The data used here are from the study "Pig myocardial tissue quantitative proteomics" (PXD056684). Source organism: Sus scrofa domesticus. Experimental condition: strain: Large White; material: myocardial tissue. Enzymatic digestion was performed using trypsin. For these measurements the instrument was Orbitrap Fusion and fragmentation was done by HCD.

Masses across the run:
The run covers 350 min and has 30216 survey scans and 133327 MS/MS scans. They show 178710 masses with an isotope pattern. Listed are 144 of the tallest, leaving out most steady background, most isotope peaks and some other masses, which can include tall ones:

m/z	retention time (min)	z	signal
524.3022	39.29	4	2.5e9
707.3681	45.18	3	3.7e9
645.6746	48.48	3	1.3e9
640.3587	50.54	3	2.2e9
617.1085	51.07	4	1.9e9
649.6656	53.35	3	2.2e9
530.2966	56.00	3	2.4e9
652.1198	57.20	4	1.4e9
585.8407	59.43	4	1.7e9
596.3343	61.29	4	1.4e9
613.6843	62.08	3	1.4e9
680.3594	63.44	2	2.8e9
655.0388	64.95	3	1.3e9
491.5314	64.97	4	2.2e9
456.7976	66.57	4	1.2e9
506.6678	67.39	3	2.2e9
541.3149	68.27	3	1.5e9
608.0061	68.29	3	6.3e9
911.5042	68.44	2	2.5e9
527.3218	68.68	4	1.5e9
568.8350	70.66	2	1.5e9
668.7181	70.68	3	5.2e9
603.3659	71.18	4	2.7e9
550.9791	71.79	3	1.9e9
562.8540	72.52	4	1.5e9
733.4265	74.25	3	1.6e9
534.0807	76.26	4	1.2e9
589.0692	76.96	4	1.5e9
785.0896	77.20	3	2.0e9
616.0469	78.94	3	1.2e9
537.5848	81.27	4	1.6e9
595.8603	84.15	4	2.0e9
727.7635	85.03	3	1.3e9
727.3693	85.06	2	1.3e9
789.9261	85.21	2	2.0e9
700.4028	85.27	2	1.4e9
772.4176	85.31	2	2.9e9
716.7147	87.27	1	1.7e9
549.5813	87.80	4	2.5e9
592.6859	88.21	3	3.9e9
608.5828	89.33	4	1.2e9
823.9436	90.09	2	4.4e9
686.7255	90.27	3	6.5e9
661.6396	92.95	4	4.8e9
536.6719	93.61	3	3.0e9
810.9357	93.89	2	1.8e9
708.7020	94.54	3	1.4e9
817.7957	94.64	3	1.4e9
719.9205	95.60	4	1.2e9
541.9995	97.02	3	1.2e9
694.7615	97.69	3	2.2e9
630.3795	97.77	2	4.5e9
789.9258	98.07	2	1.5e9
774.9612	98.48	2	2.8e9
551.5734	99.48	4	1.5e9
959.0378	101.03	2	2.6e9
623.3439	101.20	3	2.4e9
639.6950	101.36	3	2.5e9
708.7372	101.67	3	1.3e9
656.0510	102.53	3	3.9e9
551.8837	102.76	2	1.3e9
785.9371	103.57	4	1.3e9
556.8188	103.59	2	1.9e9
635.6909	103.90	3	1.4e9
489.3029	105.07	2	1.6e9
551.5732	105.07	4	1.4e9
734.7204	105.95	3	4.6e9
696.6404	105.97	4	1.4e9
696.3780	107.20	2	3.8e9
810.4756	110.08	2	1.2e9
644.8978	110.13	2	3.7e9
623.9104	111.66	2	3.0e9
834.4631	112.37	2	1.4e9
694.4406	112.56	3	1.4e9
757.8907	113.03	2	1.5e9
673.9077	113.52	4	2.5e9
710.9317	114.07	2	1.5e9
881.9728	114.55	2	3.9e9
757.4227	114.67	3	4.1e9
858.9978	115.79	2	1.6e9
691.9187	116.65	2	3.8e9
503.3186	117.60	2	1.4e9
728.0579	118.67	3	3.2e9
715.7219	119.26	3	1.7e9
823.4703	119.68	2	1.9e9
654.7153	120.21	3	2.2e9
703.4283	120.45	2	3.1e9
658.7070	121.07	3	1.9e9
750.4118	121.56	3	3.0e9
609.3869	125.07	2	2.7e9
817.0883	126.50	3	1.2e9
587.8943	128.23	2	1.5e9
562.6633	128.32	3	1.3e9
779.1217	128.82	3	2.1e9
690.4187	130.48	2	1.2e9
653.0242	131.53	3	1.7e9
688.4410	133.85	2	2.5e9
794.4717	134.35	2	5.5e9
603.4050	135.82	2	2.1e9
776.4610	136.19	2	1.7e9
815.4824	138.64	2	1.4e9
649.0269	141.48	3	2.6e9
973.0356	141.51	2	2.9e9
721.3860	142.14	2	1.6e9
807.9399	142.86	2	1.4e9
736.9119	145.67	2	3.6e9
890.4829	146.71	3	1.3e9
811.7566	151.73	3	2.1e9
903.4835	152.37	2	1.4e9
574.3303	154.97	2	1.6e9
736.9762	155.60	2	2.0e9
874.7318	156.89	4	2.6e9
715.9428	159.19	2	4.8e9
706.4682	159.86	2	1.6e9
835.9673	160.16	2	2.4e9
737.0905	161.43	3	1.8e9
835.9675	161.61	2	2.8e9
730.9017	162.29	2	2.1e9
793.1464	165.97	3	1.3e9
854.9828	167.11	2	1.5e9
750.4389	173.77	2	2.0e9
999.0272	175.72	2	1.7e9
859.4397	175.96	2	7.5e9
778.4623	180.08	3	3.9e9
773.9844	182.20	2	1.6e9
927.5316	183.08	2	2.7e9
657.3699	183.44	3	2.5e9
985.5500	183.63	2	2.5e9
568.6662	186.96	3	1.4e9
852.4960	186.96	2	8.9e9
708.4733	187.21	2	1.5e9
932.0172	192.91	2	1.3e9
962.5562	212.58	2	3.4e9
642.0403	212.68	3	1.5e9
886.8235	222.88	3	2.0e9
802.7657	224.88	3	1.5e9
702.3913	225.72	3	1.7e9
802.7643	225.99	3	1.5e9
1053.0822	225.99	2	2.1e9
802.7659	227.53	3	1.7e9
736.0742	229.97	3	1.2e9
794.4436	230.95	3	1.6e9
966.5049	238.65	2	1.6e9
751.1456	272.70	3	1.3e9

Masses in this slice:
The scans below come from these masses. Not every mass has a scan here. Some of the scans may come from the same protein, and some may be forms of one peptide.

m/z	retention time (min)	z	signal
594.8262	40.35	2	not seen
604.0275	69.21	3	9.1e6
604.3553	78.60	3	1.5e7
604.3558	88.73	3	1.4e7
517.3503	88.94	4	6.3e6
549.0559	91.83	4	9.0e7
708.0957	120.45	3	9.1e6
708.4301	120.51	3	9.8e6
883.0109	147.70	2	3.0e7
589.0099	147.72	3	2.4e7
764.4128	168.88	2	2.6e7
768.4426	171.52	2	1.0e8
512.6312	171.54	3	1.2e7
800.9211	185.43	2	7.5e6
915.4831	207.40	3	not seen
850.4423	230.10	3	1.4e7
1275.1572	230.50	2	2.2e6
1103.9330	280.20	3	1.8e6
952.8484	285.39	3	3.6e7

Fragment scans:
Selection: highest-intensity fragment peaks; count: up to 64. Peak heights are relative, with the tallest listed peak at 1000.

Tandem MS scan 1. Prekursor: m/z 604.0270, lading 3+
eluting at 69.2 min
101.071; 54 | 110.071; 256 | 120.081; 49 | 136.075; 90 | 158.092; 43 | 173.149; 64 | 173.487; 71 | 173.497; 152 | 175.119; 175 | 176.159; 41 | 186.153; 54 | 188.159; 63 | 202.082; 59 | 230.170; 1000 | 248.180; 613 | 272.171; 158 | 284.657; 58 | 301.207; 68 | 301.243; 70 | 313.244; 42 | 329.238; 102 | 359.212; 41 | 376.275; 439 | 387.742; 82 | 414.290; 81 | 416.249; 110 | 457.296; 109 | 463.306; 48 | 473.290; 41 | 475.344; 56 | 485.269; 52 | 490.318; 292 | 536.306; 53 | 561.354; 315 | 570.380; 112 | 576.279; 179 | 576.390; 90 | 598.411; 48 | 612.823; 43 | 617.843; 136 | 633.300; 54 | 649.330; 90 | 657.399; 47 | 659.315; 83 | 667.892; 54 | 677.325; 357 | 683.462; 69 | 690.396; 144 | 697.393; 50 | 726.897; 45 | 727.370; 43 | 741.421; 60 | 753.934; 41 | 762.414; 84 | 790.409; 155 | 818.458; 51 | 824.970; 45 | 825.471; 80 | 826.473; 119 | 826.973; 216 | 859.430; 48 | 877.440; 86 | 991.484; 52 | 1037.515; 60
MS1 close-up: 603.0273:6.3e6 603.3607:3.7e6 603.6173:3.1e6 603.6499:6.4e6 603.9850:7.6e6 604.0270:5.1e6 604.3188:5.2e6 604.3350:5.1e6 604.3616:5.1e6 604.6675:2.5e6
Sequence: (tmt)-VFNGK(tmt)DDISK(tmt) 90%
Protein: Platelet glycoprotein 4 (CD36, A0A0B8RW07)
Annotation:
101.071; 54 ? | 110.071; 256 ? | 120.081; 49 F immonium | 136.075; 90 ? | 158.092; 43 ? | 173.149; 64 ? | 173.487; 71 ? | 173.497; 152 ? | 175.119; 175 ? | 176.159; 41 ? | 186.153; 54 ? | 188.159; 63 ? | 202.082; 59 ? | 230.170; 1000 intact tag | 248.180; 613 ? | 272.171; 158 ? | 284.657; 58 ? | 301.207; 68 ? | 301.243; 70 a1 | 313.244; 42 ? | 329.238; 102 b1 | 359.212; 41 ? | 376.275; 439 y1 | 387.742; 82 ? | 414.290; 81 ? | 416.249; 110 ? | 457.296; 109 ? | 463.306; 48 y2 | 473.290; 41 ? | 475.344; 56 ? | 485.269; 52 ? | 490.318; 292 ? | 536.306; 53 ? | 561.354; 315 ? | 570.380; 112 ? | 576.279; 179 ? | 576.390; 90 y3 | 598.411; 48 ? | 612.823; 43 ? | 617.843; 136 b7^2 | 633.300; 54 ? | 649.330; 90 ? | 657.399; 47 ? | 659.315; 83 ? | 667.892; 54 y8^2 | 677.325; 357 ? | 683.462; 69 ? | 690.396; 144 ? | 697.393; 50 ? | 726.897; 45 ? | 727.370; 43 ? | 741.421; 60 y9^2 | 753.934; 41 ? | 762.414; 84 ? | 790.409; 155 ? | 818.458; 51 ? | 824.970; 45 ? | 825.471; 80 ? | 826.473; 119 ? | 826.973; 216 ? | 859.430; 48 ? | 877.440; 86 ? | 991.484; 52 ? | 1037.515; 60 ?
Apparently also in the isolation window: (tmt)-WC(cam)TISNQEANK(tmt) (3+, m/z 603.65): y2 490.318, y3 561.354, b2 576.279, b3 677.325, y4 690.396, b4 790.409, y5 818.458, b5 877.440, b6 991.484

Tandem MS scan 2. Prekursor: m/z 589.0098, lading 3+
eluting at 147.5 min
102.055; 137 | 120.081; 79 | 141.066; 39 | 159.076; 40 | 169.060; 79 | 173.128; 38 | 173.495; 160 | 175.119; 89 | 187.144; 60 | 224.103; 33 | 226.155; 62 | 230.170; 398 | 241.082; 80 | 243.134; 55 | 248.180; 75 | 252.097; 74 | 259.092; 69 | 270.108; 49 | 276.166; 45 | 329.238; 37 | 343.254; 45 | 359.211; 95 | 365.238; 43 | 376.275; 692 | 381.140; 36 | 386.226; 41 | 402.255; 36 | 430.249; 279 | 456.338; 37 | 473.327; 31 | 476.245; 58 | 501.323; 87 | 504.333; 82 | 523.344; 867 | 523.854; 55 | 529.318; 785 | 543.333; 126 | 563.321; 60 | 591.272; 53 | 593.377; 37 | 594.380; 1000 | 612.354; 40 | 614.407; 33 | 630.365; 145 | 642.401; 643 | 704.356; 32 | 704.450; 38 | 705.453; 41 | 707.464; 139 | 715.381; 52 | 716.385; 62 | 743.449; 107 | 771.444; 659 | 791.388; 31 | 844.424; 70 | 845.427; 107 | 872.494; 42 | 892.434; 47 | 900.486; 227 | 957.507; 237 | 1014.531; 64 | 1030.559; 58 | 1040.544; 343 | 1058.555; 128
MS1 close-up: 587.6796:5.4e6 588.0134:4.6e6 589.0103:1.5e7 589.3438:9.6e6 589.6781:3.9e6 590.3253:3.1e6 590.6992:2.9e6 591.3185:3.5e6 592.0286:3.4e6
Sequence: (tmt)-EAVLEEGTIAFK(tmt) 99%
Protein: Platelet glycoprotein 4 (CD36, A0A0B8RW07)
Annotation:
102.055; 137 E immonium | 120.081; 79 F immonium | 141.066; 39 int. GT-H2O | 159.076; 40 int. GT | 169.060; 79 ? | 173.128; 38 ? | 173.495; 160 ? | 175.119; 89 ? | 187.144; 60 ? | 224.103; 33 ? | 226.155; 62 ? | 230.170; 398 intact tag | 241.082; 80 int. EE-H2O | 243.134; 55 int. LE | 248.180; 75 ? | 252.097; 74 ? | 259.092; 69 int. EE | 270.108; 49 ? | 276.166; 45 ? | 329.238; 37 ? | 343.254; 45 ? | 359.211; 95 b1 | 365.238; 43 ? | 376.275; 692 y1 | 381.140; 36 ? | 386.226; 41 ? | 402.255; 36 a2 | 430.249; 279 b2 | 456.338; 37 ? | 473.327; 31 ? | 476.245; 58 ? | 501.323; 87 a3 | 504.333; 82 ? | 523.344; 867 y2 | 523.854; 55 ? | 529.318; 785 b3 | 543.333; 126 ? | 563.321; 60 ? | 591.272; 53 ? | 593.377; 37 ? | 594.380; 1000 y3 | 612.354; 40 ? | 614.407; 33 a4 | 630.365; 145 ? | 642.401; 643 b4 | 704.356; 32 ? | 704.450; 38 ? | 705.453; 41 ? | 707.464; 139 y4 | 715.381; 52 ? | 716.385; 62 ? | 743.449; 107 a5 | 771.444; 659 b5 | 791.388; 31 ? | 844.424; 70 ? | 845.427; 107 ? | 872.494; 42 a6 | 892.434; 47 ? | 900.486; 227 b6 | 957.507; 237 b7 | 1014.531; 64 ? | 1030.559; 58 a8 | 1040.544; 343 b8-H2O | 1058.555; 128 b8

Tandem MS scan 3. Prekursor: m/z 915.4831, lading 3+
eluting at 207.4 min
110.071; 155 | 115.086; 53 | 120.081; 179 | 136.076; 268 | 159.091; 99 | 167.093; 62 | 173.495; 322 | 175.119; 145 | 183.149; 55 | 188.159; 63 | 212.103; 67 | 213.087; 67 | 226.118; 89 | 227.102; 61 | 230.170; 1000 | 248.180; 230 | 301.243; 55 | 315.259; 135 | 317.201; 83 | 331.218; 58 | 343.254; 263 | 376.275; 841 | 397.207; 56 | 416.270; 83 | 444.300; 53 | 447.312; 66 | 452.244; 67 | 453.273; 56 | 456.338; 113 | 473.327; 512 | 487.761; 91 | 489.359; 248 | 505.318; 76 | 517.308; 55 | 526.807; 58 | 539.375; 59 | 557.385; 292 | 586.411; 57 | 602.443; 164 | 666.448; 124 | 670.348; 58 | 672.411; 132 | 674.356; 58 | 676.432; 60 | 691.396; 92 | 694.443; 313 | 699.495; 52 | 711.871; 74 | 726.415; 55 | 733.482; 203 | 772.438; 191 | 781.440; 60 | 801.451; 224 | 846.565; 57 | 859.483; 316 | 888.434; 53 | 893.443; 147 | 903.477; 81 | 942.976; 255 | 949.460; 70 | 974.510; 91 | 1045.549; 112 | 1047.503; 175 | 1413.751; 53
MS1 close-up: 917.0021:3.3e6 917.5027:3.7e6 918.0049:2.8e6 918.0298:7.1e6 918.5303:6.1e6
Sequence: unassigned
Part of the spectrum fits: (tmt)-VASGEVMAAFC(cam)LTEPSSGSDAASIR (3+, m/z 914.78): y1 175.119, y5 517.308, b6 772.438, b7 903.477, b9 1045.549, y11 1047.503

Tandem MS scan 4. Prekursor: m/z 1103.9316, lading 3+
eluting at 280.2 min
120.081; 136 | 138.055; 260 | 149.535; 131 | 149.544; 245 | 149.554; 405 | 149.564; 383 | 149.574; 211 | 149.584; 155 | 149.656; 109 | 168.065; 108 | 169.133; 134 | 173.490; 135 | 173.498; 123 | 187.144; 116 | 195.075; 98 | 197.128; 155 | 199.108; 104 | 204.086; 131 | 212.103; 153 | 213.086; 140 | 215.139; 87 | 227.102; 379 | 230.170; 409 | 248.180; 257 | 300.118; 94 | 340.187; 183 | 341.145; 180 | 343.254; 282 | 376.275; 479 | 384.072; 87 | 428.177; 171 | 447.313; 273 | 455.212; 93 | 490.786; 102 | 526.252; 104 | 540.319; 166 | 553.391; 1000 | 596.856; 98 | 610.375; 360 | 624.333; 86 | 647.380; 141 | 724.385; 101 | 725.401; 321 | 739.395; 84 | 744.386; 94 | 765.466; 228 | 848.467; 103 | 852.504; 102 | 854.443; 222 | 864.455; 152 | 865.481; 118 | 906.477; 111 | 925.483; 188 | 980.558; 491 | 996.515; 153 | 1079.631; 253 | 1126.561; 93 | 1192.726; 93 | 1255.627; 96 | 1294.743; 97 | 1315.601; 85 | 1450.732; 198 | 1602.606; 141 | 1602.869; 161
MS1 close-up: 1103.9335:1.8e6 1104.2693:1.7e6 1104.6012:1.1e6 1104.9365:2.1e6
Sequence: (tmt)-LPIPDSQVITINPELPVEEAAEDYAK(tmt) 99%
Protein: 6-phosphogluconolactonase (PGLS, A0A4X1UGK7)
Annotation:
120.081; 136 ? | 138.055; 260 ? | 149.535; 131 ? | 149.544; 245 ? | 149.554; 405 ? | 149.564; 383 ? | 149.574; 211 ? | 149.584; 155 ? | 149.656; 109 ? | 168.065; 108 ? | 169.133; 134 ? | 173.490; 135 ? | 173.498; 123 ? | 187.144; 116 ? | 195.075; 98 ? | 197.128; 155 ? | 199.108; 104 ? | 204.086; 131 ? | 212.103; 153 ? | 213.086; 140 ? | 215.139; 87 ? | 227.102; 379 ? | 230.170; 409 intact tag | 248.180; 257 ? | 300.118; 94 int. PDS | 340.187; 183 int. PEL | 341.145; 180 int. NPE | 343.254; 282 b1 | 376.275; 479 y1 | 384.072; 87 ? | 428.177; 171 int. PDSQ | 447.313; 273 y2 | 455.212; 93 int. PVEE | 490.786; 102 ? | 526.252; 104 int. PVEEA | 540.319; 166 ? | 553.391; 1000 b3 | 596.856; 98 ? | 610.375; 360 y3 | 624.333; 86 ? | 647.380; 141 ? | 724.385; 101 ? | 725.401; 321 y4 | 739.395; 84 ? | 744.386; 94 ? | 765.466; 228 b5 | 848.467; 103 ? | 852.504; 102 b6 | 854.443; 222 y5 | 864.455; 152 ? | 865.481; 118 ? | 906.477; 111 ? | 925.483; 188 y6 | 980.558; 491 b7 | 996.515; 153 y7 | 1079.631; 253 b8 | 1126.561; 93 ? | 1192.726; 93 ? | 1255.627; 96 ? | 1294.743; 97 ? | 1315.601; 85 ? | 1450.732; 198 y11 | 1602.606; 141 ? | 1602.869; 161 ?

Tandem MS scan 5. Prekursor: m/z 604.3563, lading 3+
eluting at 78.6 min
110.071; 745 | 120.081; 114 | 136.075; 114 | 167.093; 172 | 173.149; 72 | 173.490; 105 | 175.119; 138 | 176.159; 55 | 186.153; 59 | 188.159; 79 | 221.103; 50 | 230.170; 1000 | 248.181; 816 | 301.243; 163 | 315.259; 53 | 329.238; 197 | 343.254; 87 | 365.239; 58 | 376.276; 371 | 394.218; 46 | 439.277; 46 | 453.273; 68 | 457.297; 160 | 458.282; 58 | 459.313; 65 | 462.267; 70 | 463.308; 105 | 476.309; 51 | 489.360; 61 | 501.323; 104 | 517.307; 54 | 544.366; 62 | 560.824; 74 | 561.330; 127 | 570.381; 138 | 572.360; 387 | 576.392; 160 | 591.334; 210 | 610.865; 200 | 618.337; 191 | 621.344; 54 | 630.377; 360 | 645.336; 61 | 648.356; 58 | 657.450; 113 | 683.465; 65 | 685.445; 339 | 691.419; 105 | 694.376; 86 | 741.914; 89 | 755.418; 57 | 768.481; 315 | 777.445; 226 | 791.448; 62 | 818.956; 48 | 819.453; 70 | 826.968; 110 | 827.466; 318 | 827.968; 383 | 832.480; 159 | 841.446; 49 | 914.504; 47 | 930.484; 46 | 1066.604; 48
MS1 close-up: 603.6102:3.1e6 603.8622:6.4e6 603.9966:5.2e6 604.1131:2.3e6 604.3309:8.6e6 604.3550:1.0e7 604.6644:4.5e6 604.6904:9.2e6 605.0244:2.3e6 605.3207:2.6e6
Against scan 1, the neutral mass is about 0.99 Da heavier. Recurring here: that scan's b1, y1, y2 and y3. Moved by the same mass, divided by the ion's charge: scan 1's b7^2 to 618.337, y9^2 to 741.914.
Sequence: (tmt)-VFN(deam)GK(tmt)DDISK(tmt) 99%
Protein: Platelet glycoprotein 4 (CD36, A0A0B8RW07)
Annotation:
110.071; 745 ? | 120.081; 114 F immonium | 136.075; 114 ? | 167.093; 172 ? | 173.149; 72 ? | 173.490; 105 ? | 175.119; 138 ? | 176.159; 55 ? | 186.153; 59 ? | 188.159; 79 ? | 221.103; 50 ? | 230.170; 1000 intact tag | 248.181; 816 ? | 301.243; 163 a1 | 315.259; 53 ? | 329.238; 197 b1 | 343.254; 87 ? | 365.239; 58 ? | 376.276; 371 y1 | 394.218; 46 ? | 439.277; 46 ? | 453.273; 68 ? | 457.297; 160 ? | 458.282; 58 ? | 459.313; 65 ? | 462.267; 70 ? | 463.308; 105 y2 | 476.309; 51 b2 | 489.360; 61 ? | 501.323; 104 ? | 517.307; 54 ? | 544.366; 62 ? | 560.824; 74 b6^2 | 561.330; 127 ? | 570.381; 138 ? | 572.360; 387 ? | 576.392; 160 y3 | 591.334; 210 b3 | 610.865; 200 y7^2 | 618.337; 191 b7^2 | 621.344; 54 ? | 630.377; 360 ? | 645.336; 61 int. N(deam)GK(tmt)D | 648.356; 58 b4 | 657.450; 113 ? | 683.465; 65 ? | 685.445; 339 ? | 691.419; 105 y4 | 694.376; 86 ? | 741.914; 89 y9^2 | 755.418; 57 ? | 768.481; 315 ? | 777.445; 226 ? | 791.448; 62 ? | 818.956; 48 ? | 819.453; 70 ? | 826.968; 110 ? | 827.466; 318 ? | 827.968; 383 ? | 832.480; 159 ? | 841.446; 49 ? | 914.504; 47 ? | 930.484; 46 ? | 1066.604; 48 ?

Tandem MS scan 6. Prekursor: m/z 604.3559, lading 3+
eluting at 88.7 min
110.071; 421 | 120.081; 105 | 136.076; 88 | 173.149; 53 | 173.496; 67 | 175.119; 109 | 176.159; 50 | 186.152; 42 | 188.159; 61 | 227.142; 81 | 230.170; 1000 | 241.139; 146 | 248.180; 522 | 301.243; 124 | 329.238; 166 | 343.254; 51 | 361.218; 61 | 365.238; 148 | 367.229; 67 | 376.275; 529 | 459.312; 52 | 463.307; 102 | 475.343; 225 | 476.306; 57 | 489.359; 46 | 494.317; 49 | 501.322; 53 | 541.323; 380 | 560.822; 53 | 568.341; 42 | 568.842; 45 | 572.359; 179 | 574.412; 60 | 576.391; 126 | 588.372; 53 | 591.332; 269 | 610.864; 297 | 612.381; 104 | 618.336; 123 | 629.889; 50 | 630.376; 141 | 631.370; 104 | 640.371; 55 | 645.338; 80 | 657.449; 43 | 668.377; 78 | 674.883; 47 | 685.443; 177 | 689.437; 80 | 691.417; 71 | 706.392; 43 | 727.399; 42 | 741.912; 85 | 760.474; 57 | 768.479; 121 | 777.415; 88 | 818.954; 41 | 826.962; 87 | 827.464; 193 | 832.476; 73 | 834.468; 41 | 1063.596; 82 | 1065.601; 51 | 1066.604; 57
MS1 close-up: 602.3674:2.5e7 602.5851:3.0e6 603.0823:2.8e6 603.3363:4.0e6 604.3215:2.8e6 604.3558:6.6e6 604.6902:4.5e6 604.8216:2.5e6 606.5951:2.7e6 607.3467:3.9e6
Same precursor as scan 5, but 10 min later. Shared peaks include that scan's b6^2, b7^2, y1, y2, y3, y4, y7^2 and y9^2.
Sequence: (tmt)-VFN(deam)GK(tmt)DDISK(tmt) 99%
Protein: Platelet glycoprotein 4 (CD36, A0A0B8RW07)
Annotation:
110.071; 421 ? | 120.081; 105 F immonium | 136.076; 88 ? | 173.149; 53 ? | 173.496; 67 ? | 175.119; 109 ? | 176.159; 50 ? | 186.152; 42 ? | 188.159; 61 ? | 227.142; 81 ? | 230.170; 1000 intact tag | 241.139; 146 ? | 248.180; 522 ? | 301.243; 124 a1 | 329.238; 166 b1 | 343.254; 51 ? | 361.218; 61 ? | 365.238; 148 ? | 367.229; 67 ? | 376.275; 529 y1 | 459.312; 52 ? | 463.307; 102 y2 | 475.343; 225 ? | 476.306; 57 b2 | 489.359; 46 ? | 494.317; 49 ? | 501.322; 53 ? | 541.323; 380 ? | 560.822; 53 b6^2 | 568.341; 42 ? | 568.842; 45 ? | 572.359; 179 ? | 574.412; 60 ? | 576.391; 126 y3 | 588.372; 53 ? | 591.332; 269 b3 | 610.864; 297 y7^2 | 612.381; 104 ? | 618.336; 123 b7^2 | 629.889; 50 ? | 630.376; 141 ? | 631.370; 104 ? | 640.371; 55 ? | 645.338; 80 int. N(deam)GK(tmt)D | 657.449; 43 ? | 668.377; 78 y8^2 | 674.883; 47 b8^2 | 685.443; 177 ? | 689.437; 80 ? | 691.417; 71 y4 | 706.392; 43 ? | 727.399; 42 ? | 741.912; 85 y9^2 | 760.474; 57 ? | 768.479; 121 ? | 777.415; 88 ? | 818.954; 41 ? | 826.962; 87 ? | 827.464; 193 ? | 832.476; 73 ? | 834.468; 41 ? | 1063.596; 82 ? | 1065.601; 51 ? | 1066.604; 57 ?

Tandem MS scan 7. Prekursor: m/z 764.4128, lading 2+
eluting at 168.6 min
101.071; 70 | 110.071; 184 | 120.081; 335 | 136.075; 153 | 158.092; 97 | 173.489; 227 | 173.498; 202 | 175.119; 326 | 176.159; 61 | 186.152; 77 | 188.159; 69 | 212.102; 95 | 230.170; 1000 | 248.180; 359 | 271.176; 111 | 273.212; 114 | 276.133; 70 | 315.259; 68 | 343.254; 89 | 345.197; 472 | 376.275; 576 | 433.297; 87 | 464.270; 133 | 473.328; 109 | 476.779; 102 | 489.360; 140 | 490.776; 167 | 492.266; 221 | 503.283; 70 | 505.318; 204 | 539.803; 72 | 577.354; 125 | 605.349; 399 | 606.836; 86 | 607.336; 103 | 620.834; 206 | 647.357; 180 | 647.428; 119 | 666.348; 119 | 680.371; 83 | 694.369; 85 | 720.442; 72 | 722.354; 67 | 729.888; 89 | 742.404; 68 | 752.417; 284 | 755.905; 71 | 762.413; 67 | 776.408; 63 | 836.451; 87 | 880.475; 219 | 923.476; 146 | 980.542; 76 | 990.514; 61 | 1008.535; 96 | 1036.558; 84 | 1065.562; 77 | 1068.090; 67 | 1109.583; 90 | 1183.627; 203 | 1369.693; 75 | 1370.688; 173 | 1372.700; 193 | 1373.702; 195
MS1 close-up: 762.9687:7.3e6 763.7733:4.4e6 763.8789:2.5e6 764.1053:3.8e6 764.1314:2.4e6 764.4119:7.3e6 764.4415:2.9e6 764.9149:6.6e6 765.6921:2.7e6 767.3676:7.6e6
Sequence: (tmt)-DFLFQQTMLR 99%
Protein: Lactoylglutathione lyase (GLO1, A0A0B8RTN5)
Annotation:
101.071; 70 Q immonium | 110.071; 184 ? | 120.081; 335 F immonium | 136.075; 153 ? | 158.092; 97 y1-NH3 | 173.489; 227 ? | 173.498; 202 ? | 175.119; 326 y1 | 176.159; 61 ? | 186.152; 77 ? | 188.159; 69 ? | 212.102; 95 ? | 230.170; 1000 intact tag | 248.180; 359 ? | 271.176; 111 y2-NH3 | 273.212; 114 ? | 276.133; 70 ? | 315.259; 68 ? | 343.254; 89 ? | 345.197; 472 b1 | 376.275; 576 ? | 433.297; 87 ? | 464.270; 133 a2 | 473.328; 109 ? | 476.779; 102 ? | 489.360; 140 ? | 490.776; 167 ? | 492.266; 221 b2 | 503.283; 70 ? | 505.318; 204 ? | 539.803; 72 ? | 577.354; 125 a3 | 605.349; 399 b3 | 606.836; 86 ? | 607.336; 103 ? | 620.834; 206 ? | 647.357; 180 ? | 647.428; 119 ? | 666.348; 119 ? | 680.371; 83 ? | 694.369; 85 ? | 720.442; 72 ? | 722.354; 67 ? | 729.888; 89 ? | 742.404; 68 ? | 752.417; 284 b4 | 755.905; 71 precursor-NH3^2 | 762.413; 67 ? | 776.408; 63 y6 | 836.451; 87 ? | 880.475; 219 b5 | 923.476; 146 y7 | 980.542; 76 a6 | 990.514; 61 ? | 1008.535; 96 b6 | 1036.558; 84 y8 | 1065.562; 77 ? | 1068.090; 67 ? | 1109.583; 90 b7 | 1183.627; 203 y9 | 1369.693; 75 ? | 1370.688; 173 ? | 1372.700; 193 ? | 1373.702; 195 ?

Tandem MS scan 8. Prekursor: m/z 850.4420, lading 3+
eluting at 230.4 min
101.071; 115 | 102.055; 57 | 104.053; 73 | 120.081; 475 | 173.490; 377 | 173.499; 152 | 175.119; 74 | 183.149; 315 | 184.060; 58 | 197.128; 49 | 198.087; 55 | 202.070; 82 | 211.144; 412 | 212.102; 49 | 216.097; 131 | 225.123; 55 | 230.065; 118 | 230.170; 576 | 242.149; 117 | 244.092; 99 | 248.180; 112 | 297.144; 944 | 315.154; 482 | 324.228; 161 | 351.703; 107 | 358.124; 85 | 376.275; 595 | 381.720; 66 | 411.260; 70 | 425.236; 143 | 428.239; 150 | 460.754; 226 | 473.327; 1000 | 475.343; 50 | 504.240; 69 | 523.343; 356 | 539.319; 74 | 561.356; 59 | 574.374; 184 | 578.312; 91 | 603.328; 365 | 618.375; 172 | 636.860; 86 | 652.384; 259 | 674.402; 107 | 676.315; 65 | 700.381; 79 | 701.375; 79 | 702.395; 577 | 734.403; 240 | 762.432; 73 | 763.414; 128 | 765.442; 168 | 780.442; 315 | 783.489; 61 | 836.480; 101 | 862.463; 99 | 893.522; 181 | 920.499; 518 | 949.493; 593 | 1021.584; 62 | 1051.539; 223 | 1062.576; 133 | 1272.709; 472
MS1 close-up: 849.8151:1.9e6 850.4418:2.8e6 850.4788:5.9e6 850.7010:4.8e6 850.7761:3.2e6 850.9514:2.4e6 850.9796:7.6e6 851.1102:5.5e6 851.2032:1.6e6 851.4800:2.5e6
Sequence: (tmt)-ATSNVFAMFDQSQIQEFK(tmt) 99%
Protein: Myosin regulatory light polypeptide 9 (MYL9, P29269)
Annotation:
101.071; 115 Q immonium | 102.055; 57 E immonium | 104.053; 73 M immonium | 120.081; 475 F immonium | 173.490; 377 ? | 173.499; 152 ? | 175.119; 74 ? | 183.149; 315 ? | 184.060; 58 ? | 197.128; 49 ? | 198.087; 55 ? | 202.070; 82 ? | 211.144; 412 ? | 212.102; 49 ? | 216.097; 131 ? | 225.123; 55 ? | 230.065; 118 ? | 230.170; 576 intact tag | 242.149; 117 ? | 244.092; 99 ? | 248.180; 112 ? | 297.144; 944 ? | 315.154; 482 ? | 324.228; 161 ? | 351.703; 107 ? | 358.124; 85 ? | 376.275; 595 y1 | 381.720; 66 y4-H2O^2 | 411.260; 70 ? | 425.236; 143 ? | 428.239; 150 ? | 460.754; 226 ? | 473.327; 1000 ? | 475.343; 50 ? | 504.240; 69 ? | 523.343; 356 y2 | 539.319; 74 ? | 561.356; 59 ? | 574.374; 184 ? | 578.312; 91 ? | 603.328; 365 b4 | 618.375; 172 ? | 636.860; 86 ? | 652.384; 259 y3 | 674.402; 107 a5 | 676.315; 65 ? | 700.381; 79 ? | 701.375; 79 ? | 702.395; 577 b5 | 734.403; 240 ? | 762.432; 73 y4-H2O | 763.414; 128 y4-NH3 | 765.442; 168 ? | 780.442; 315 y4 | 783.489; 61 ? | 836.480; 101 ? | 862.463; 99 ? | 893.522; 181 y5 | 920.499; 518 b7 | 949.493; 593 ? | 1021.584; 62 y6 | 1051.539; 223 b8 | 1062.576; 133 ? | 1272.709; 472 ?

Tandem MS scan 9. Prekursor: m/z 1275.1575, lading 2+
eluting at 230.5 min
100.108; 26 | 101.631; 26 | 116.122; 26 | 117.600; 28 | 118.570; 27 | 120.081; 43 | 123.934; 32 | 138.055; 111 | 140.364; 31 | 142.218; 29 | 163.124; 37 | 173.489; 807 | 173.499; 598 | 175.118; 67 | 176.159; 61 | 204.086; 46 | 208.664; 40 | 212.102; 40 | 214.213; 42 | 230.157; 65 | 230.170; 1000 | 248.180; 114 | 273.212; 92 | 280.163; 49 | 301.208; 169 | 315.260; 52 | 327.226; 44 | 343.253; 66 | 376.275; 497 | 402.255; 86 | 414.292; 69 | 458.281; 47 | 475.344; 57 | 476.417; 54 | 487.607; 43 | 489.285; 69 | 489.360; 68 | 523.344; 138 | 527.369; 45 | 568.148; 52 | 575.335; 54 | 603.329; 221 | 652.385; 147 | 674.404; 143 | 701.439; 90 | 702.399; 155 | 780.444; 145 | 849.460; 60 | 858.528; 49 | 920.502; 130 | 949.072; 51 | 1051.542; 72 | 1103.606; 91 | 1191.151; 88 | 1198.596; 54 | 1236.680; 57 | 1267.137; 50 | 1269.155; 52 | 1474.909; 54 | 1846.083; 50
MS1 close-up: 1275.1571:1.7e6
The same neutral mass as scan 8, at another charge and at about the same time. Recurring here: that scan's b4, b5, b7, b8, y1, y2, y3 and y4.
Sequence: (tmt)-ATSNVFAMFDQSQIQEFK(tmt) 99%
Protein: Myosin regulatory light polypeptide 9 (MYL9, P29269)
Annotation:
100.108; 26 ? | 101.631; 26 ? | 116.122; 26 ? | 117.600; 28 ? | 118.570; 27 ? | 120.081; 43 F immonium | 123.934; 32 ? | 138.055; 111 ? | 140.364; 31 ? | 142.218; 29 ? | 163.124; 37 ? | 173.489; 807 ? | 173.499; 598 ? | 175.118; 67 ? | 176.159; 61 ? | 204.086; 46 ? | 208.664; 40 ? | 212.102; 40 ? | 214.213; 42 ? | 230.157; 65 ? | 230.170; 1000 intact tag | 248.180; 114 ? | 273.212; 92 a1 | 280.163; 49 ? | 301.208; 169 b1 | 315.260; 52 ? | 327.226; 44 ? | 343.253; 66 ? | 376.275; 497 y1 | 402.255; 86 b2 | 414.292; 69 ? | 458.281; 47 ? | 475.344; 57 ? | 476.417; 54 ? | 487.607; 43 ? | 489.285; 69 b3 | 489.360; 68 ? | 523.344; 138 y2 | 527.369; 45 ? | 568.148; 52 ? | 575.335; 54 a4 | 603.329; 221 b4 | 652.385; 147 y3 | 674.404; 143 a5 | 701.439; 90 ? | 702.399; 155 b5 | 780.444; 145 y4 | 849.460; 60 b6 | 858.528; 49 ? | 920.502; 130 b7 | 949.072; 51 ? | 1051.542; 72 b8 | 1103.606; 91 ? | 1191.151; 88 ? | 1198.596; 54 b9 | 1236.680; 57 y8 | 1267.137; 50 ? | 1269.155; 52 ? | 1474.909; 54 ? | 1846.083; 50 ?

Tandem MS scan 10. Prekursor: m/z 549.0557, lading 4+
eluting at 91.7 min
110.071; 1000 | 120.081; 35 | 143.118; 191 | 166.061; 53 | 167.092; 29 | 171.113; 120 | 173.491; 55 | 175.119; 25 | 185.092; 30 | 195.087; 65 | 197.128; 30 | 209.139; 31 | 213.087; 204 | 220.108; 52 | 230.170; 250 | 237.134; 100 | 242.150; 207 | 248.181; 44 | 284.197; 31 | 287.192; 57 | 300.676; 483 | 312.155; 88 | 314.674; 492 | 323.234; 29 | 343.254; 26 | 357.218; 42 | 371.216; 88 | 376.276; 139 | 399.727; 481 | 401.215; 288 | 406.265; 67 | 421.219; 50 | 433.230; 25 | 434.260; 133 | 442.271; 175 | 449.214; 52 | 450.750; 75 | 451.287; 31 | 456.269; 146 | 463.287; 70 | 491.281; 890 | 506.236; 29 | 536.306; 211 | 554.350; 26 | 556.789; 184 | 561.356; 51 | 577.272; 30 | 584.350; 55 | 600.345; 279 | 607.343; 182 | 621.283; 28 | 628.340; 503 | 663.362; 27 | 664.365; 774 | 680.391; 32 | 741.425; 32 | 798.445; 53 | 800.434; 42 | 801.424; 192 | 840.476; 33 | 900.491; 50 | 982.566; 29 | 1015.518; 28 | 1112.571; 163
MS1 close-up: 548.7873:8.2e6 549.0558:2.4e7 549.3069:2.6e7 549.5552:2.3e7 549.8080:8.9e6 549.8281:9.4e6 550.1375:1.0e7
Sequence: (tmt)-GFGHIGIAVPDVHGAC(cam)K(tmt) 99%
Protein: Lactoylglutathione lyase (GLO1, A0A0B8RTN5)
Annotation:
110.071; 1000 H immonium | 120.081; 35 F immonium | 143.118; 191 int. IG-CO | 166.061; 53 ? | 167.092; 29 int. GH-CO | 171.113; 120 int. IG | 173.491; 55 ? | 175.119; 25 ? | 185.092; 30 int. PD-CO | 195.087; 65 int. GH | 197.128; 30 int. VP | 209.139; 31 int. VH-CO | 213.087; 204 int. PD | 220.108; 52 ? | 230.170; 250 intact tag | 237.134; 100 int. VH | 242.150; 207 int. GIA | 248.181; 44 ? | 284.197; 31 int. IGI | 287.192; 57 b1 | 300.676; 483 ? | 312.155; 88 int. VPD | 314.674; 492 b4^2 | 323.234; 29 ? | 343.254; 26 ? | 357.218; 42 ? | 371.216; 88 b5^2 | 376.276; 139 y1 | 399.727; 481 b6^2 | 401.215; 288 y5^2 | 406.265; 67 a2 | 421.219; 50 ? | 433.230; 25 ? | 434.260; 133 b2 | 442.271; 175 ? | 449.214; 52 int. PDVH | 450.750; 75 y6^2 | 451.287; 31 ? | 456.269; 146 b7^2 | 463.287; 70 a3 | 491.281; 890 b3 | 506.236; 29 int. PDVHG | 536.306; 211 y2 | 554.350; 26 ? | 556.789; 184 y8^2 | 561.356; 51 ? | 577.272; 30 int. PDVHGA | 584.350; 55 ? | 600.345; 279 a4 | 607.343; 182 y3 | 621.283; 28 ? | 628.340; 503 b4 | 663.362; 27 ? | 664.365; 774 y4 | 680.391; 32 ? | 741.425; 32 b5 | 798.445; 53 b6 | 800.434; 42 ? | 801.424; 192 y5 | 840.476; 33 ? | 900.491; 50 y6 | 982.566; 29 b8 | 1015.518; 28 y7 | 1112.571; 163 y8

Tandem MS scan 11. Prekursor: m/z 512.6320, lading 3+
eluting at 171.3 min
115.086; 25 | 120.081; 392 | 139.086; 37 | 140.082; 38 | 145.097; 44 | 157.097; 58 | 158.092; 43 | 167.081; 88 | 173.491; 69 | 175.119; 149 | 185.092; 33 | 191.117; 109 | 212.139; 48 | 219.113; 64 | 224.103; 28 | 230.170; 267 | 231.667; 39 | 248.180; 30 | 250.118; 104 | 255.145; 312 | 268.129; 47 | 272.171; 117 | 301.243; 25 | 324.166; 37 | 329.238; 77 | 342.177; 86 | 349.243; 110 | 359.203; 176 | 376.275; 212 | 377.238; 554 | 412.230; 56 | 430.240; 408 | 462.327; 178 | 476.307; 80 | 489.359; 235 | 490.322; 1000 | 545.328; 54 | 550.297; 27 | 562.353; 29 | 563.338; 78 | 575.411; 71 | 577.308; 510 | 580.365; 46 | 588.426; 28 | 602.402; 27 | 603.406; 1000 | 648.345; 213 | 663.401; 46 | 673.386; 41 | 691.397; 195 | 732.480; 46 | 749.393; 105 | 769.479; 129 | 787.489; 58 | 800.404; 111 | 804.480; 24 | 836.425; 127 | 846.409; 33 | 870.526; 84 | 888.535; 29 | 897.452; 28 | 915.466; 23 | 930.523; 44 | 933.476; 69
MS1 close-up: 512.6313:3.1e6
Sequence: (tmt)-FILPSTAFASPR 99%
Protein: Platelet glycoprotein 4 (CD36, A0A0B8RW07)
Annotation:
115.086; 25 ? | 120.081; 392 F immonium | 139.086; 37 ? | 140.082; 38 ? | 145.097; 44 ? | 157.097; 58 int. PS-CO | 158.092; 43 y1-NH3 | 167.081; 88 int. PS-H2O | 173.491; 69 ? | 175.119; 149 y1 | 185.092; 33 int. PS | 191.117; 109 int. AF-CO | 212.139; 48 ? | 219.113; 64 int. AF | 224.103; 28 ? | 230.170; 267 intact tag | 231.667; 39 ? | 248.180; 30 ? | 250.118; 104 ? | 255.145; 312 y2-NH3 | 268.129; 47 ? | 272.171; 117 y2 | 301.243; 25 ? | 324.166; 37 ? | 329.238; 77 ? | 342.177; 86 y3-NH3 | 349.243; 110 a1 | 359.203; 176 y3 | 376.275; 212 ? | 377.238; 554 b1 | 412.230; 56 y4-H2O | 430.240; 408 y4 | 462.327; 178 a2 | 476.307; 80 ? | 489.359; 235 ? | 490.322; 1000 b2 | 545.328; 54 ? | 550.297; 27 ? | 562.353; 29 ? | 563.338; 78 ? | 575.411; 71 a3 | 577.308; 510 y5 | 580.365; 46 ? | 588.426; 28 ? | 602.402; 27 ? | 603.406; 1000 b3 | 648.345; 213 y6 | 663.401; 46 ? | 673.386; 41 ? | 691.397; 195 ? | 732.480; 46 ? | 749.393; 105 y7 | 769.479; 129 b5-H2O | 787.489; 58 b5 | 800.404; 111 ? | 804.480; 24 ? | 836.425; 127 y8 | 846.409; 33 ? | 870.526; 84 b6-H2O | 888.535; 29 b6 | 897.452; 28 ? | 915.466; 23 y9-H2O | 930.523; 44 ? | 933.476; 69 y9

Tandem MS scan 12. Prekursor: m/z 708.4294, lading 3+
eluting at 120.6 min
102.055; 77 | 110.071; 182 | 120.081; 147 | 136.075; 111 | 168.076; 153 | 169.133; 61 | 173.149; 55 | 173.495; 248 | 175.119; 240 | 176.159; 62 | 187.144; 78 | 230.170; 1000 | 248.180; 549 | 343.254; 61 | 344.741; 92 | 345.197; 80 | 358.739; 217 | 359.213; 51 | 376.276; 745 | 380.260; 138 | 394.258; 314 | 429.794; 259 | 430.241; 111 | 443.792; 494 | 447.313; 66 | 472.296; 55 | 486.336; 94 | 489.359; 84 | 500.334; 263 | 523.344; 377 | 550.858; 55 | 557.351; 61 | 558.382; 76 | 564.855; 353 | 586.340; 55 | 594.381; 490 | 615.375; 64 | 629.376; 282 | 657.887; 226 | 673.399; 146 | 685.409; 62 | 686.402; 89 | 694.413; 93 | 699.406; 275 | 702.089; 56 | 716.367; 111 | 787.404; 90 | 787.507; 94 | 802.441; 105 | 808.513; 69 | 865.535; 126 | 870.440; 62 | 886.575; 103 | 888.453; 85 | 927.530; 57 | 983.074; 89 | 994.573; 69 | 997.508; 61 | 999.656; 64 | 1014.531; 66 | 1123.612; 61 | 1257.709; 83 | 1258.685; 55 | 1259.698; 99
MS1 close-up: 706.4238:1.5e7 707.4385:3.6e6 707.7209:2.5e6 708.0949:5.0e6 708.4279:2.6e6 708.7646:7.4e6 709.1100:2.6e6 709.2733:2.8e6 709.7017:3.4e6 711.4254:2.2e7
Sequence: (tmt)-K(tmt)EAVLEEGTIAFK(tmt) as its M+1 isotope 99%
Protein: Platelet glycoprotein 4 (CD36, A0A0B8RW07)
Annotation:
102.055; 77 E immonium | 110.071; 182 ? | 120.081; 147 F immonium | 136.075; 111 ? | 168.076; 153 ? | 169.133; 61 ? | 173.149; 55 ? | 173.495; 248 ? | 175.119; 240 ? | 176.159; 62 ? | 187.144; 78 ? | 230.170; 1000 intact tag | 248.180; 549 ? | 343.254; 61 ? | 344.741; 92 ? | 345.197; 80 ? | 358.739; 217 b2^2 | 359.213; 51 ? | 376.276; 745 y1 | 380.260; 138 ? | 394.258; 314 b3^2 | 429.794; 259 ? | 430.241; 111 ? | 443.792; 494 b4^2 | 447.313; 66 ? | 472.296; 55 ? | 486.336; 94 ? | 489.359; 84 ? | 500.334; 263 b5^2 | 523.344; 377 y2 | 550.858; 55 ? | 557.351; 61 ? | 558.382; 76 ? | 564.855; 353 b6^2 | 586.340; 55 ? | 594.381; 490 y3 | 615.375; 64 ? | 629.376; 282 b7^2 | 657.887; 226 b8^2 | 673.399; 146 ? | 685.409; 62 ? | 686.402; 89 ? | 694.413; 93 ? | 699.406; 275 b9-H2O^2 | 702.089; 56 precursor-H2O^3 | 716.367; 111 ? | 787.404; 90 ? | 787.507; 94 b3 | 802.441; 105 ? | 808.513; 69 y5 | 865.535; 126 y6 | 870.440; 62 ? | 886.575; 103 b4 | 888.453; 85 ? | 927.530; 57 ? | 983.074; 89 ? | 994.573; 69 y7 | 997.508; 61 ? | 999.656; 64 b5 | 1014.531; 66 ? | 1123.612; 61 y8 | 1257.709; 83 ? | 1258.685; 55 ? | 1259.698; 99 ?

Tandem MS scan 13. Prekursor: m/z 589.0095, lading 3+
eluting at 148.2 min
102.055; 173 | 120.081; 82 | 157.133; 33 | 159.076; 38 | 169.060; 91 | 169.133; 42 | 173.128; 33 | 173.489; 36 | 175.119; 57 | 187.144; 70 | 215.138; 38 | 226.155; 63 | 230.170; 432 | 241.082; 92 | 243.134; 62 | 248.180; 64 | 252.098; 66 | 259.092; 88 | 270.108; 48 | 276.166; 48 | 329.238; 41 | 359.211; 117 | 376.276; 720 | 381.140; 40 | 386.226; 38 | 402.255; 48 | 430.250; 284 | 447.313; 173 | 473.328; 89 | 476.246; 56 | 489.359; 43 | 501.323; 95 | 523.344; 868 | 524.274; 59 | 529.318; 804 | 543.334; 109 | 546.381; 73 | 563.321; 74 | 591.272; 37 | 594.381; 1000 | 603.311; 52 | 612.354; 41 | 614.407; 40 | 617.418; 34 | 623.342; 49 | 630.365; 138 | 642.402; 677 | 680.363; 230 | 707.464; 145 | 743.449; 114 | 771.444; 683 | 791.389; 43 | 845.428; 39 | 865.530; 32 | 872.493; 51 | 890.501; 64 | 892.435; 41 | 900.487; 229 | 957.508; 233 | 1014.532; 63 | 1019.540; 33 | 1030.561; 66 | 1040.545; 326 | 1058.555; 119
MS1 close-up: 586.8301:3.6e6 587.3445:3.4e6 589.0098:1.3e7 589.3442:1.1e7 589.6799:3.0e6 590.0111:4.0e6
Same precursor as scan 2. Shared peaks include scan 2's b5, b6, b7, b8, y1, y2, y3 and y4.
Sequence: (tmt)-EAVLEEGTIAFK(tmt) 99%
Protein: Platelet glycoprotein 4 (CD36, A0A0B8RW07)
Annotation:
102.055; 173 E immonium | 120.081; 82 F immonium | 157.133; 33 ? | 159.076; 38 int. GT | 169.060; 91 ? | 169.133; 42 ? | 173.128; 33 ? | 173.489; 36 ? | 175.119; 57 ? | 187.144; 70 int. TI-CO | 215.138; 38 int. TI | 226.155; 63 ? | 230.170; 432 intact tag | 241.082; 92 int. EE-H2O | 243.134; 62 int. LE | 248.180; 64 ? | 252.098; 66 ? | 259.092; 88 int. EE | 270.108; 48 ? | 276.166; 48 ? | 329.238; 41 ? | 359.211; 117 b1 | 376.276; 720 y1 | 381.140; 40 ? | 386.226; 38 ? | 402.255; 48 a2 | 430.250; 284 b2 | 447.313; 173 ? | 473.328; 89 ? | 476.246; 56 ? | 489.359; 43 ? | 501.323; 95 a3 | 523.344; 868 y2 | 524.274; 59 ? | 529.318; 804 b3 | 543.334; 109 ? | 546.381; 73 ? | 563.321; 74 ? | 591.272; 37 ? | 594.381; 1000 y3 | 603.311; 52 ? | 612.354; 41 ? | 614.407; 40 a4 | 617.418; 34 ? | 623.342; 49 ? | 630.365; 138 ? | 642.402; 677 b4 | 680.363; 230 ? | 707.464; 145 y4 | 743.449; 114 a5 | 771.444; 683 b5 | 791.389; 43 ? | 845.428; 39 ? | 865.530; 32 y6 | 872.493; 51 a6 | 890.501; 64 ? | 892.435; 41 ? | 900.487; 229 b6 | 957.508; 233 b7 | 1014.532; 63 ? | 1019.540; 33 ? | 1030.561; 66 a8 | 1040.545; 326 b8-H2O | 1058.555; 119 b8

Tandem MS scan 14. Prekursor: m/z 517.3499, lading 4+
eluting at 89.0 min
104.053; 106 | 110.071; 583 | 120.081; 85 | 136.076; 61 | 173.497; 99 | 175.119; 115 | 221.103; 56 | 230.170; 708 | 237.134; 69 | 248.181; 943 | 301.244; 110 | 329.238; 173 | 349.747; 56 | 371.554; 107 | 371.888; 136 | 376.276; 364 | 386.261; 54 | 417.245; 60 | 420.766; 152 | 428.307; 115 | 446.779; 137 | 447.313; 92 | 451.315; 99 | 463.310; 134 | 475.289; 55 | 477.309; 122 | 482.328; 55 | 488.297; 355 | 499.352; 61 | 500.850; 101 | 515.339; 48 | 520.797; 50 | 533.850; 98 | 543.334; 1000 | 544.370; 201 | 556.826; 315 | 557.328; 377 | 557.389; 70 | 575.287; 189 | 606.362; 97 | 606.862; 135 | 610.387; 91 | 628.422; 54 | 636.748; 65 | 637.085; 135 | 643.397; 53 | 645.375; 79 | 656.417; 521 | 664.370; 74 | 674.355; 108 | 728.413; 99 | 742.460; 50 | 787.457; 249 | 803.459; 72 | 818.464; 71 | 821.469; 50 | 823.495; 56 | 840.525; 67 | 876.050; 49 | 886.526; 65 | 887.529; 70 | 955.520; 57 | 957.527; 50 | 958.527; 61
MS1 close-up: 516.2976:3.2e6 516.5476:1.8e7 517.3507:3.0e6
Sequence: (tmt)-RLQVNLLVK(tmt)PAK(tmt) 99%
Protein: Platelet glycoprotein 4 (CD36, A0A0B8RW07)
Annotation:
104.053; 106 ? | 110.071; 583 ? | 120.081; 85 ? | 136.076; 61 ? | 173.497; 99 ? | 175.119; 115 ? | 221.103; 56 ? | 230.170; 708 intact tag | 237.134; 69 ? | 248.181; 943 ? | 301.244; 110 ? | 329.238; 173 ? | 349.747; 56 ? | 371.554; 107 ? | 371.888; 136 ? | 376.276; 364 y1 | 386.261; 54 ? | 417.245; 60 ? | 420.766; 152 b5^2 | 428.307; 115 ? | 446.779; 137 ? | 447.313; 92 y2 | 451.315; 99 y4^2 | 463.310; 134 ? | 475.289; 55 ? | 477.309; 122 b6^2 | 482.328; 55 b2-NH3 | 488.297; 355 ? | 499.352; 61 b2 | 500.850; 101 y5^2 | 515.339; 48 ? | 520.797; 50 ? | 533.850; 98 b7^2 | 543.334; 1000 ? | 544.370; 201 y3 | 556.826; 315 ? | 557.328; 377 ? | 557.389; 70 y6^2 | 575.287; 189 ? | 606.362; 97 ? | 606.862; 135 ? | 610.387; 91 b3-NH3 | 628.422; 54 ? | 636.748; 65 ? | 637.085; 135 ? | 643.397; 53 ? | 645.375; 79 ? | 656.417; 521 ? | 664.370; 74 ? | 674.355; 108 ? | 728.413; 99 ? | 742.460; 50 ? | 787.457; 249 ? | 803.459; 72 ? | 818.464; 71 ? | 821.469; 50 ? | 823.495; 56 b5-NH3 | 840.525; 67 b5 | 876.050; 49 ? | 886.526; 65 ? | 887.529; 70 ? | 955.520; 57 ? | 957.527; 50 ? | 958.527; 61 ?

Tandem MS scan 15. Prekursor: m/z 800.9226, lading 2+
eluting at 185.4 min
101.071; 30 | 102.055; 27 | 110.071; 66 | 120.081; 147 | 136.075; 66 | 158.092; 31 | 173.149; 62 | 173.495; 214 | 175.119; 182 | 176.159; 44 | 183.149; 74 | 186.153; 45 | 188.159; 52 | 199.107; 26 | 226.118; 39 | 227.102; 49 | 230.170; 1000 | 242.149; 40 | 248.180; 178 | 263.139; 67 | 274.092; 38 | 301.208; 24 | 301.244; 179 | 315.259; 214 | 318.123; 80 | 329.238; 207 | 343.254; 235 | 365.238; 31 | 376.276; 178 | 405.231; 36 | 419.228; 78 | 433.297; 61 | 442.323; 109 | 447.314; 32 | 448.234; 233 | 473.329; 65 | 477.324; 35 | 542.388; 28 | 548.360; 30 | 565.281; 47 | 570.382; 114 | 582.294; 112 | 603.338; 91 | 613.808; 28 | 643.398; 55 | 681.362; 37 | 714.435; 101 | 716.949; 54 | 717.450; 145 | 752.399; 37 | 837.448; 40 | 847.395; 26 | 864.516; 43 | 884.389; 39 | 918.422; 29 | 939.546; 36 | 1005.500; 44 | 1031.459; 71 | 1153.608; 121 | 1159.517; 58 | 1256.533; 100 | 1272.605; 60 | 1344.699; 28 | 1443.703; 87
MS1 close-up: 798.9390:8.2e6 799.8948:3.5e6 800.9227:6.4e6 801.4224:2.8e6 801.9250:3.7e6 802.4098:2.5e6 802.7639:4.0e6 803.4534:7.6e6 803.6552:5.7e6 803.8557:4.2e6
Sequence: (tmt)-VLQFFSSDIC(cam)R 99%
Protein: Platelet glycoprotein 4 (CD36, A0A0B8RW07)
Annotation:
101.071; 30 Q immonium | 102.055; 27 ? | 110.071; 66 ? | 120.081; 147 F immonium | 136.075; 66 ? | 158.092; 31 y1-NH3 | 173.149; 62 ? | 173.495; 214 ? | 175.119; 182 y1 | 176.159; 44 ? | 183.149; 74 ? | 186.153; 45 ? | 188.159; 52 ? | 199.107; 26 ? | 226.118; 39 ? | 227.102; 49 ? | 230.170; 1000 intact tag | 242.149; 40 ? | 248.180; 178 ? | 263.139; 67 ? | 274.092; 38 ? | 301.208; 24 ? | 301.244; 179 a1 | 315.259; 214 ? | 318.123; 80 y2-NH3 | 329.238; 207 b1 | 343.254; 235 ? | 365.238; 31 ? | 376.276; 178 ? | 405.231; 36 ? | 419.228; 78 ? | 433.297; 61 ? | 442.323; 109 b2 | 447.314; 32 ? | 448.234; 233 y3 | 473.329; 65 ? | 477.324; 35 ? | 542.388; 28 a3 | 548.360; 30 ? | 565.281; 47 ? | 570.382; 114 b3 | 582.294; 112 ? | 603.338; 91 ? | 613.808; 28 ? | 643.398; 55 ? | 681.362; 37 ? | 714.435; 101 ? | 716.949; 54 ? | 717.450; 145 b4 | 752.399; 37 ? | 837.448; 40 ? | 847.395; 26 ? | 864.516; 43 b5 | 884.389; 39 y7 | 918.422; 29 ? | 939.546; 36 ? | 1005.500; 44 ? | 1031.459; 71 y8 | 1153.608; 121 b8 | 1159.517; 58 y9 | 1256.533; 100 ? | 1272.605; 60 y10 | 1344.699; 28 ? | 1443.703; 87 ?

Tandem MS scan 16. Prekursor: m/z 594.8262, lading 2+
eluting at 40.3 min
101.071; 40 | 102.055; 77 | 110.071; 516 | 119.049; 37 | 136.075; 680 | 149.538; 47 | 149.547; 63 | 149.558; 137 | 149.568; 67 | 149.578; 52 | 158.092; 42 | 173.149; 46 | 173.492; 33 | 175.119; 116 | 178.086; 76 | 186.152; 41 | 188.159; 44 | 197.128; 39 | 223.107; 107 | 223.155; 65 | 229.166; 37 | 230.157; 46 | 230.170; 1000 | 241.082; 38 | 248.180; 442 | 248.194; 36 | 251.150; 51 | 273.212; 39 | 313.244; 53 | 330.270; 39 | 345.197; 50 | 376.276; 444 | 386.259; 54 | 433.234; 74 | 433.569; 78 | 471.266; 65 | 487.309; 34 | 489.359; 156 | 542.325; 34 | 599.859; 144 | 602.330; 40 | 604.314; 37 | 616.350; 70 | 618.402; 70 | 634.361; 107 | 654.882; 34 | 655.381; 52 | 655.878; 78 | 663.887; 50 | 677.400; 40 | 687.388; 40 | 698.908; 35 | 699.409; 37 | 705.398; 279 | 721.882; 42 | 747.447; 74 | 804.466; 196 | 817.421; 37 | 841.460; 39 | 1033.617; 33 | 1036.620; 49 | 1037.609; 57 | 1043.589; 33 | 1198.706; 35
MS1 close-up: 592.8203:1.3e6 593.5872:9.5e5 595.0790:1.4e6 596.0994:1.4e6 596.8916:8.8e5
Sequence: no peptide assigned

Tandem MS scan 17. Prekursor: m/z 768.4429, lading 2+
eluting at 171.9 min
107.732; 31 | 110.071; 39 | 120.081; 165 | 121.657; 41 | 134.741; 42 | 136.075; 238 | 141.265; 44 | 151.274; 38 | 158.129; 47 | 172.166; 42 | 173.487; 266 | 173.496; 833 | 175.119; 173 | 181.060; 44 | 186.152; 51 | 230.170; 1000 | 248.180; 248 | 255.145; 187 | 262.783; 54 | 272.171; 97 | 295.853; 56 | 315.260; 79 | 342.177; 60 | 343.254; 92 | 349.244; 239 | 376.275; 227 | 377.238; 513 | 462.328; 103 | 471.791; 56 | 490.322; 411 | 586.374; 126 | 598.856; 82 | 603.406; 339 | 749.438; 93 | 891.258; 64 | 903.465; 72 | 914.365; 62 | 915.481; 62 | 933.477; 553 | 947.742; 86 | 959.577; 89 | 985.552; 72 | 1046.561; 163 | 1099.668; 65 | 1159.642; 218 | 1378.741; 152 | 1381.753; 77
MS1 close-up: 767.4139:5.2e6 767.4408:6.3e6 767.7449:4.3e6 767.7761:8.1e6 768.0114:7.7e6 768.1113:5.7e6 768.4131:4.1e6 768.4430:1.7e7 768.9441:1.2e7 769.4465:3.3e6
The same neutral mass as scan 11, in a different charge state. Shared peaks include that scan's b1, b2, b3, y1, y2 and y9.
Sequence: (tmt)-FILPSTAFASPR 99%
Protein: Platelet glycoprotein 4 (CD36, A0A0B8RW07)
Annotation:
107.732; 31 ? | 110.071; 39 ? | 120.081; 165 F immonium | 121.657; 41 ? | 134.741; 42 ? | 136.075; 238 ? | 141.265; 44 ? | 151.274; 38 ? | 158.129; 47 ? | 172.166; 42 ? | 173.487; 266 ? | 173.496; 833 ? | 175.119; 173 y1 | 181.060; 44 ? | 186.152; 51 ? | 230.170; 1000 intact tag | 248.180; 248 ? | 255.145; 187 y2-NH3 | 262.783; 54 ? | 272.171; 97 y2 | 295.853; 56 ? | 315.260; 79 ? | 342.177; 60 y3-NH3 | 343.254; 92 ? | 349.244; 239 a1 | 376.275; 227 ? | 377.238; 513 b1 | 462.328; 103 a2 | 471.791; 56 ? | 490.322; 411 b2 | 586.374; 126 ? | 598.856; 82 ? | 603.406; 339 b3 | 749.438; 93 ? | 891.258; 64 ? | 903.465; 72 ? | 914.365; 62 ? | 915.481; 62 ? | 933.477; 553 y9 | 947.742; 86 ? | 959.577; 89 b7 | 985.552; 72 ? | 1046.561; 163 y10 | 1099.668; 65 ? | 1159.642; 218 y11 | 1378.741; 152 ? | 1381.753; 77 ?

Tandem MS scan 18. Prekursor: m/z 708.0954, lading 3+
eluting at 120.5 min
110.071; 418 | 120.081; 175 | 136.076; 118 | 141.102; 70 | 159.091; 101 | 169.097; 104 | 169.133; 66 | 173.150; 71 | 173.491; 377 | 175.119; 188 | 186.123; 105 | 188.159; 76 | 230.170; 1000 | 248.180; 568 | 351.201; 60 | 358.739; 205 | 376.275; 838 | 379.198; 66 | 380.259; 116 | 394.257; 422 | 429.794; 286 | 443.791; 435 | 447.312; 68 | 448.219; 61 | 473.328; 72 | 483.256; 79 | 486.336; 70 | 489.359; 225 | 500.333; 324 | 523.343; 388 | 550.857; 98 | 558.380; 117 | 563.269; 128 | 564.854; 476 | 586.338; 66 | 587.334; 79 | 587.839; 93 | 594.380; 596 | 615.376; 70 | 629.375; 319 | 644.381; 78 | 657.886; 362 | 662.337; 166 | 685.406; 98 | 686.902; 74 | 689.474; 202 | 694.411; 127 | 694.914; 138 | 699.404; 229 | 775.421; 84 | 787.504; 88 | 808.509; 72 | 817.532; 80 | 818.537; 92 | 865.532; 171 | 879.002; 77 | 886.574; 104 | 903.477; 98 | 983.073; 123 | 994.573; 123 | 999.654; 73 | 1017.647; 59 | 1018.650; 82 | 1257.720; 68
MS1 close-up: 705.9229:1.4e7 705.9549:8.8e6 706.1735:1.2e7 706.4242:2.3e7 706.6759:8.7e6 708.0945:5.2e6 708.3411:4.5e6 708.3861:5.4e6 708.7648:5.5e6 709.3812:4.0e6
Compared with scan 2, this peptide measures about 357.26 Da heavier. Shared peaks include scan 2's y1, y2 and y3. Moved by the same mass: that scan's b2 to 787.504 (b3 here), b3 to 886.574 (b4 here), b4 to 999.654 (b5 here).
Sequence: (tmt)-K(tmt)EAVLEEGTIAFK(tmt) 99%
Protein: Platelet glycoprotein 4 (CD36, A0A0B8RW07)
Annotation:
110.071; 418 ? | 120.081; 175 F immonium | 136.076; 118 ? | 141.102; 70 ? | 159.091; 101 ? | 169.097; 104 ? | 169.133; 66 ? | 173.150; 71 ? | 173.491; 377 ? | 175.119; 188 ? | 186.123; 105 ? | 188.159; 76 ? | 230.170; 1000 intact tag | 248.180; 568 ? | 351.201; 60 ? | 358.739; 205 b2^2 | 376.275; 838 y1 | 379.198; 66 ? | 380.259; 116 ? | 394.257; 422 b3^2 | 429.794; 286 ? | 443.791; 435 b4^2 | 447.312; 68 ? | 448.219; 61 ? | 473.328; 72 ? | 483.256; 79 ? | 486.336; 70 ? | 489.359; 225 ? | 500.333; 324 b5^2 | 523.343; 388 y2 | 550.857; 98 ? | 558.380; 117 ? | 563.269; 128 ? | 564.854; 476 b6^2 | 586.338; 66 ? | 587.334; 79 ? | 587.839; 93 ? | 594.380; 596 y3 | 615.376; 70 ? | 629.375; 319 b7^2 | 644.381; 78 ? | 657.886; 362 b8^2 | 662.337; 166 ? | 685.406; 98 ? | 686.902; 74 ? | 689.474; 202 ? | 694.411; 127 ? | 694.914; 138 ? | 699.404; 229 b9-H2O^2 | 775.421; 84 ? | 787.504; 88 b3 | 808.509; 72 y5 | 817.532; 80 ? | 818.537; 92 ? | 865.532; 171 y6 | 879.002; 77 ? | 886.574; 104 b4 | 903.477; 98 ? | 983.073; 123 ? | 994.573; 123 y7 | 999.654; 73 b5 | 1017.647; 59 ? | 1018.650; 82 ? | 1257.720; 68 ?

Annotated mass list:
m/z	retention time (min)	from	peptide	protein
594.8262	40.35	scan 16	unknown	-
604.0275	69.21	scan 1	(tmt)-VFNGK(tmt)DDISK(tmt)	CD36
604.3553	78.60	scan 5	(tmt)-VFN(deam)GK(tmt)DDISK(tmt)	CD36
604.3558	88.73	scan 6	(tmt)-VFN(deam)GK(tmt)DDISK(tmt)	CD36
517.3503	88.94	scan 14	(tmt)-RLQVNLLVK(tmt)PAK(tmt)	CD36
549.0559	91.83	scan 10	(tmt)-GFGHIGIAVPDVHGAC(cam)K(tmt)	GLO1
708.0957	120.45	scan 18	(tmt)-K(tmt)EAVLEEGTIAFK(tmt)	CD36
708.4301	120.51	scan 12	(tmt)-K(tmt)EAVLEEGTIAFK(tmt) as its M+1 isotope	CD36
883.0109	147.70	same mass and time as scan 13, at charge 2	(tmt)-EAVLEEGTIAFK(tmt)	CD36
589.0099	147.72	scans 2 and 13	(tmt)-EAVLEEGTIAFK(tmt)	CD36
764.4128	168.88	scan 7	(tmt)-DFLFQQTMLR	GLO1
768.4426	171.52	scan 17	(tmt)-FILPSTAFASPR	CD36
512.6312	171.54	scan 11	(tmt)-FILPSTAFASPR	CD36
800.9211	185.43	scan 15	(tmt)-VLQFFSSDIC(cam)R	CD36
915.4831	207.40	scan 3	unknown	-
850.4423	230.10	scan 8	(tmt)-ATSNVFAMFDQSQIQEFK(tmt)	MYL9
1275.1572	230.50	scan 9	(tmt)-ATSNVFAMFDQSQIQEFK(tmt)	MYL9
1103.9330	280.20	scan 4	(tmt)-LPIPDSQVITINPELPVEEAAEDYAK(tmt)	PGLS
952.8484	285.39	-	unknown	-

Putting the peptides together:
- Scans 1, 2, 5, 6, 11, 12, 13, 14, 15, 17 and 18: 6 peptides of Platelet glycoprotein 4 (CD36, A0A0B8RW07). These scans cover residues 40-52, 214-223, 263-273, 293-304 and 386-397 of its 472 residues.
- Scans 7 and 10: 2 peptides of Lactoylglutathione lyase (GLO1, A0A0B8RTN5). These scans cover residues 29-38 and 124-140 of its 184 residues.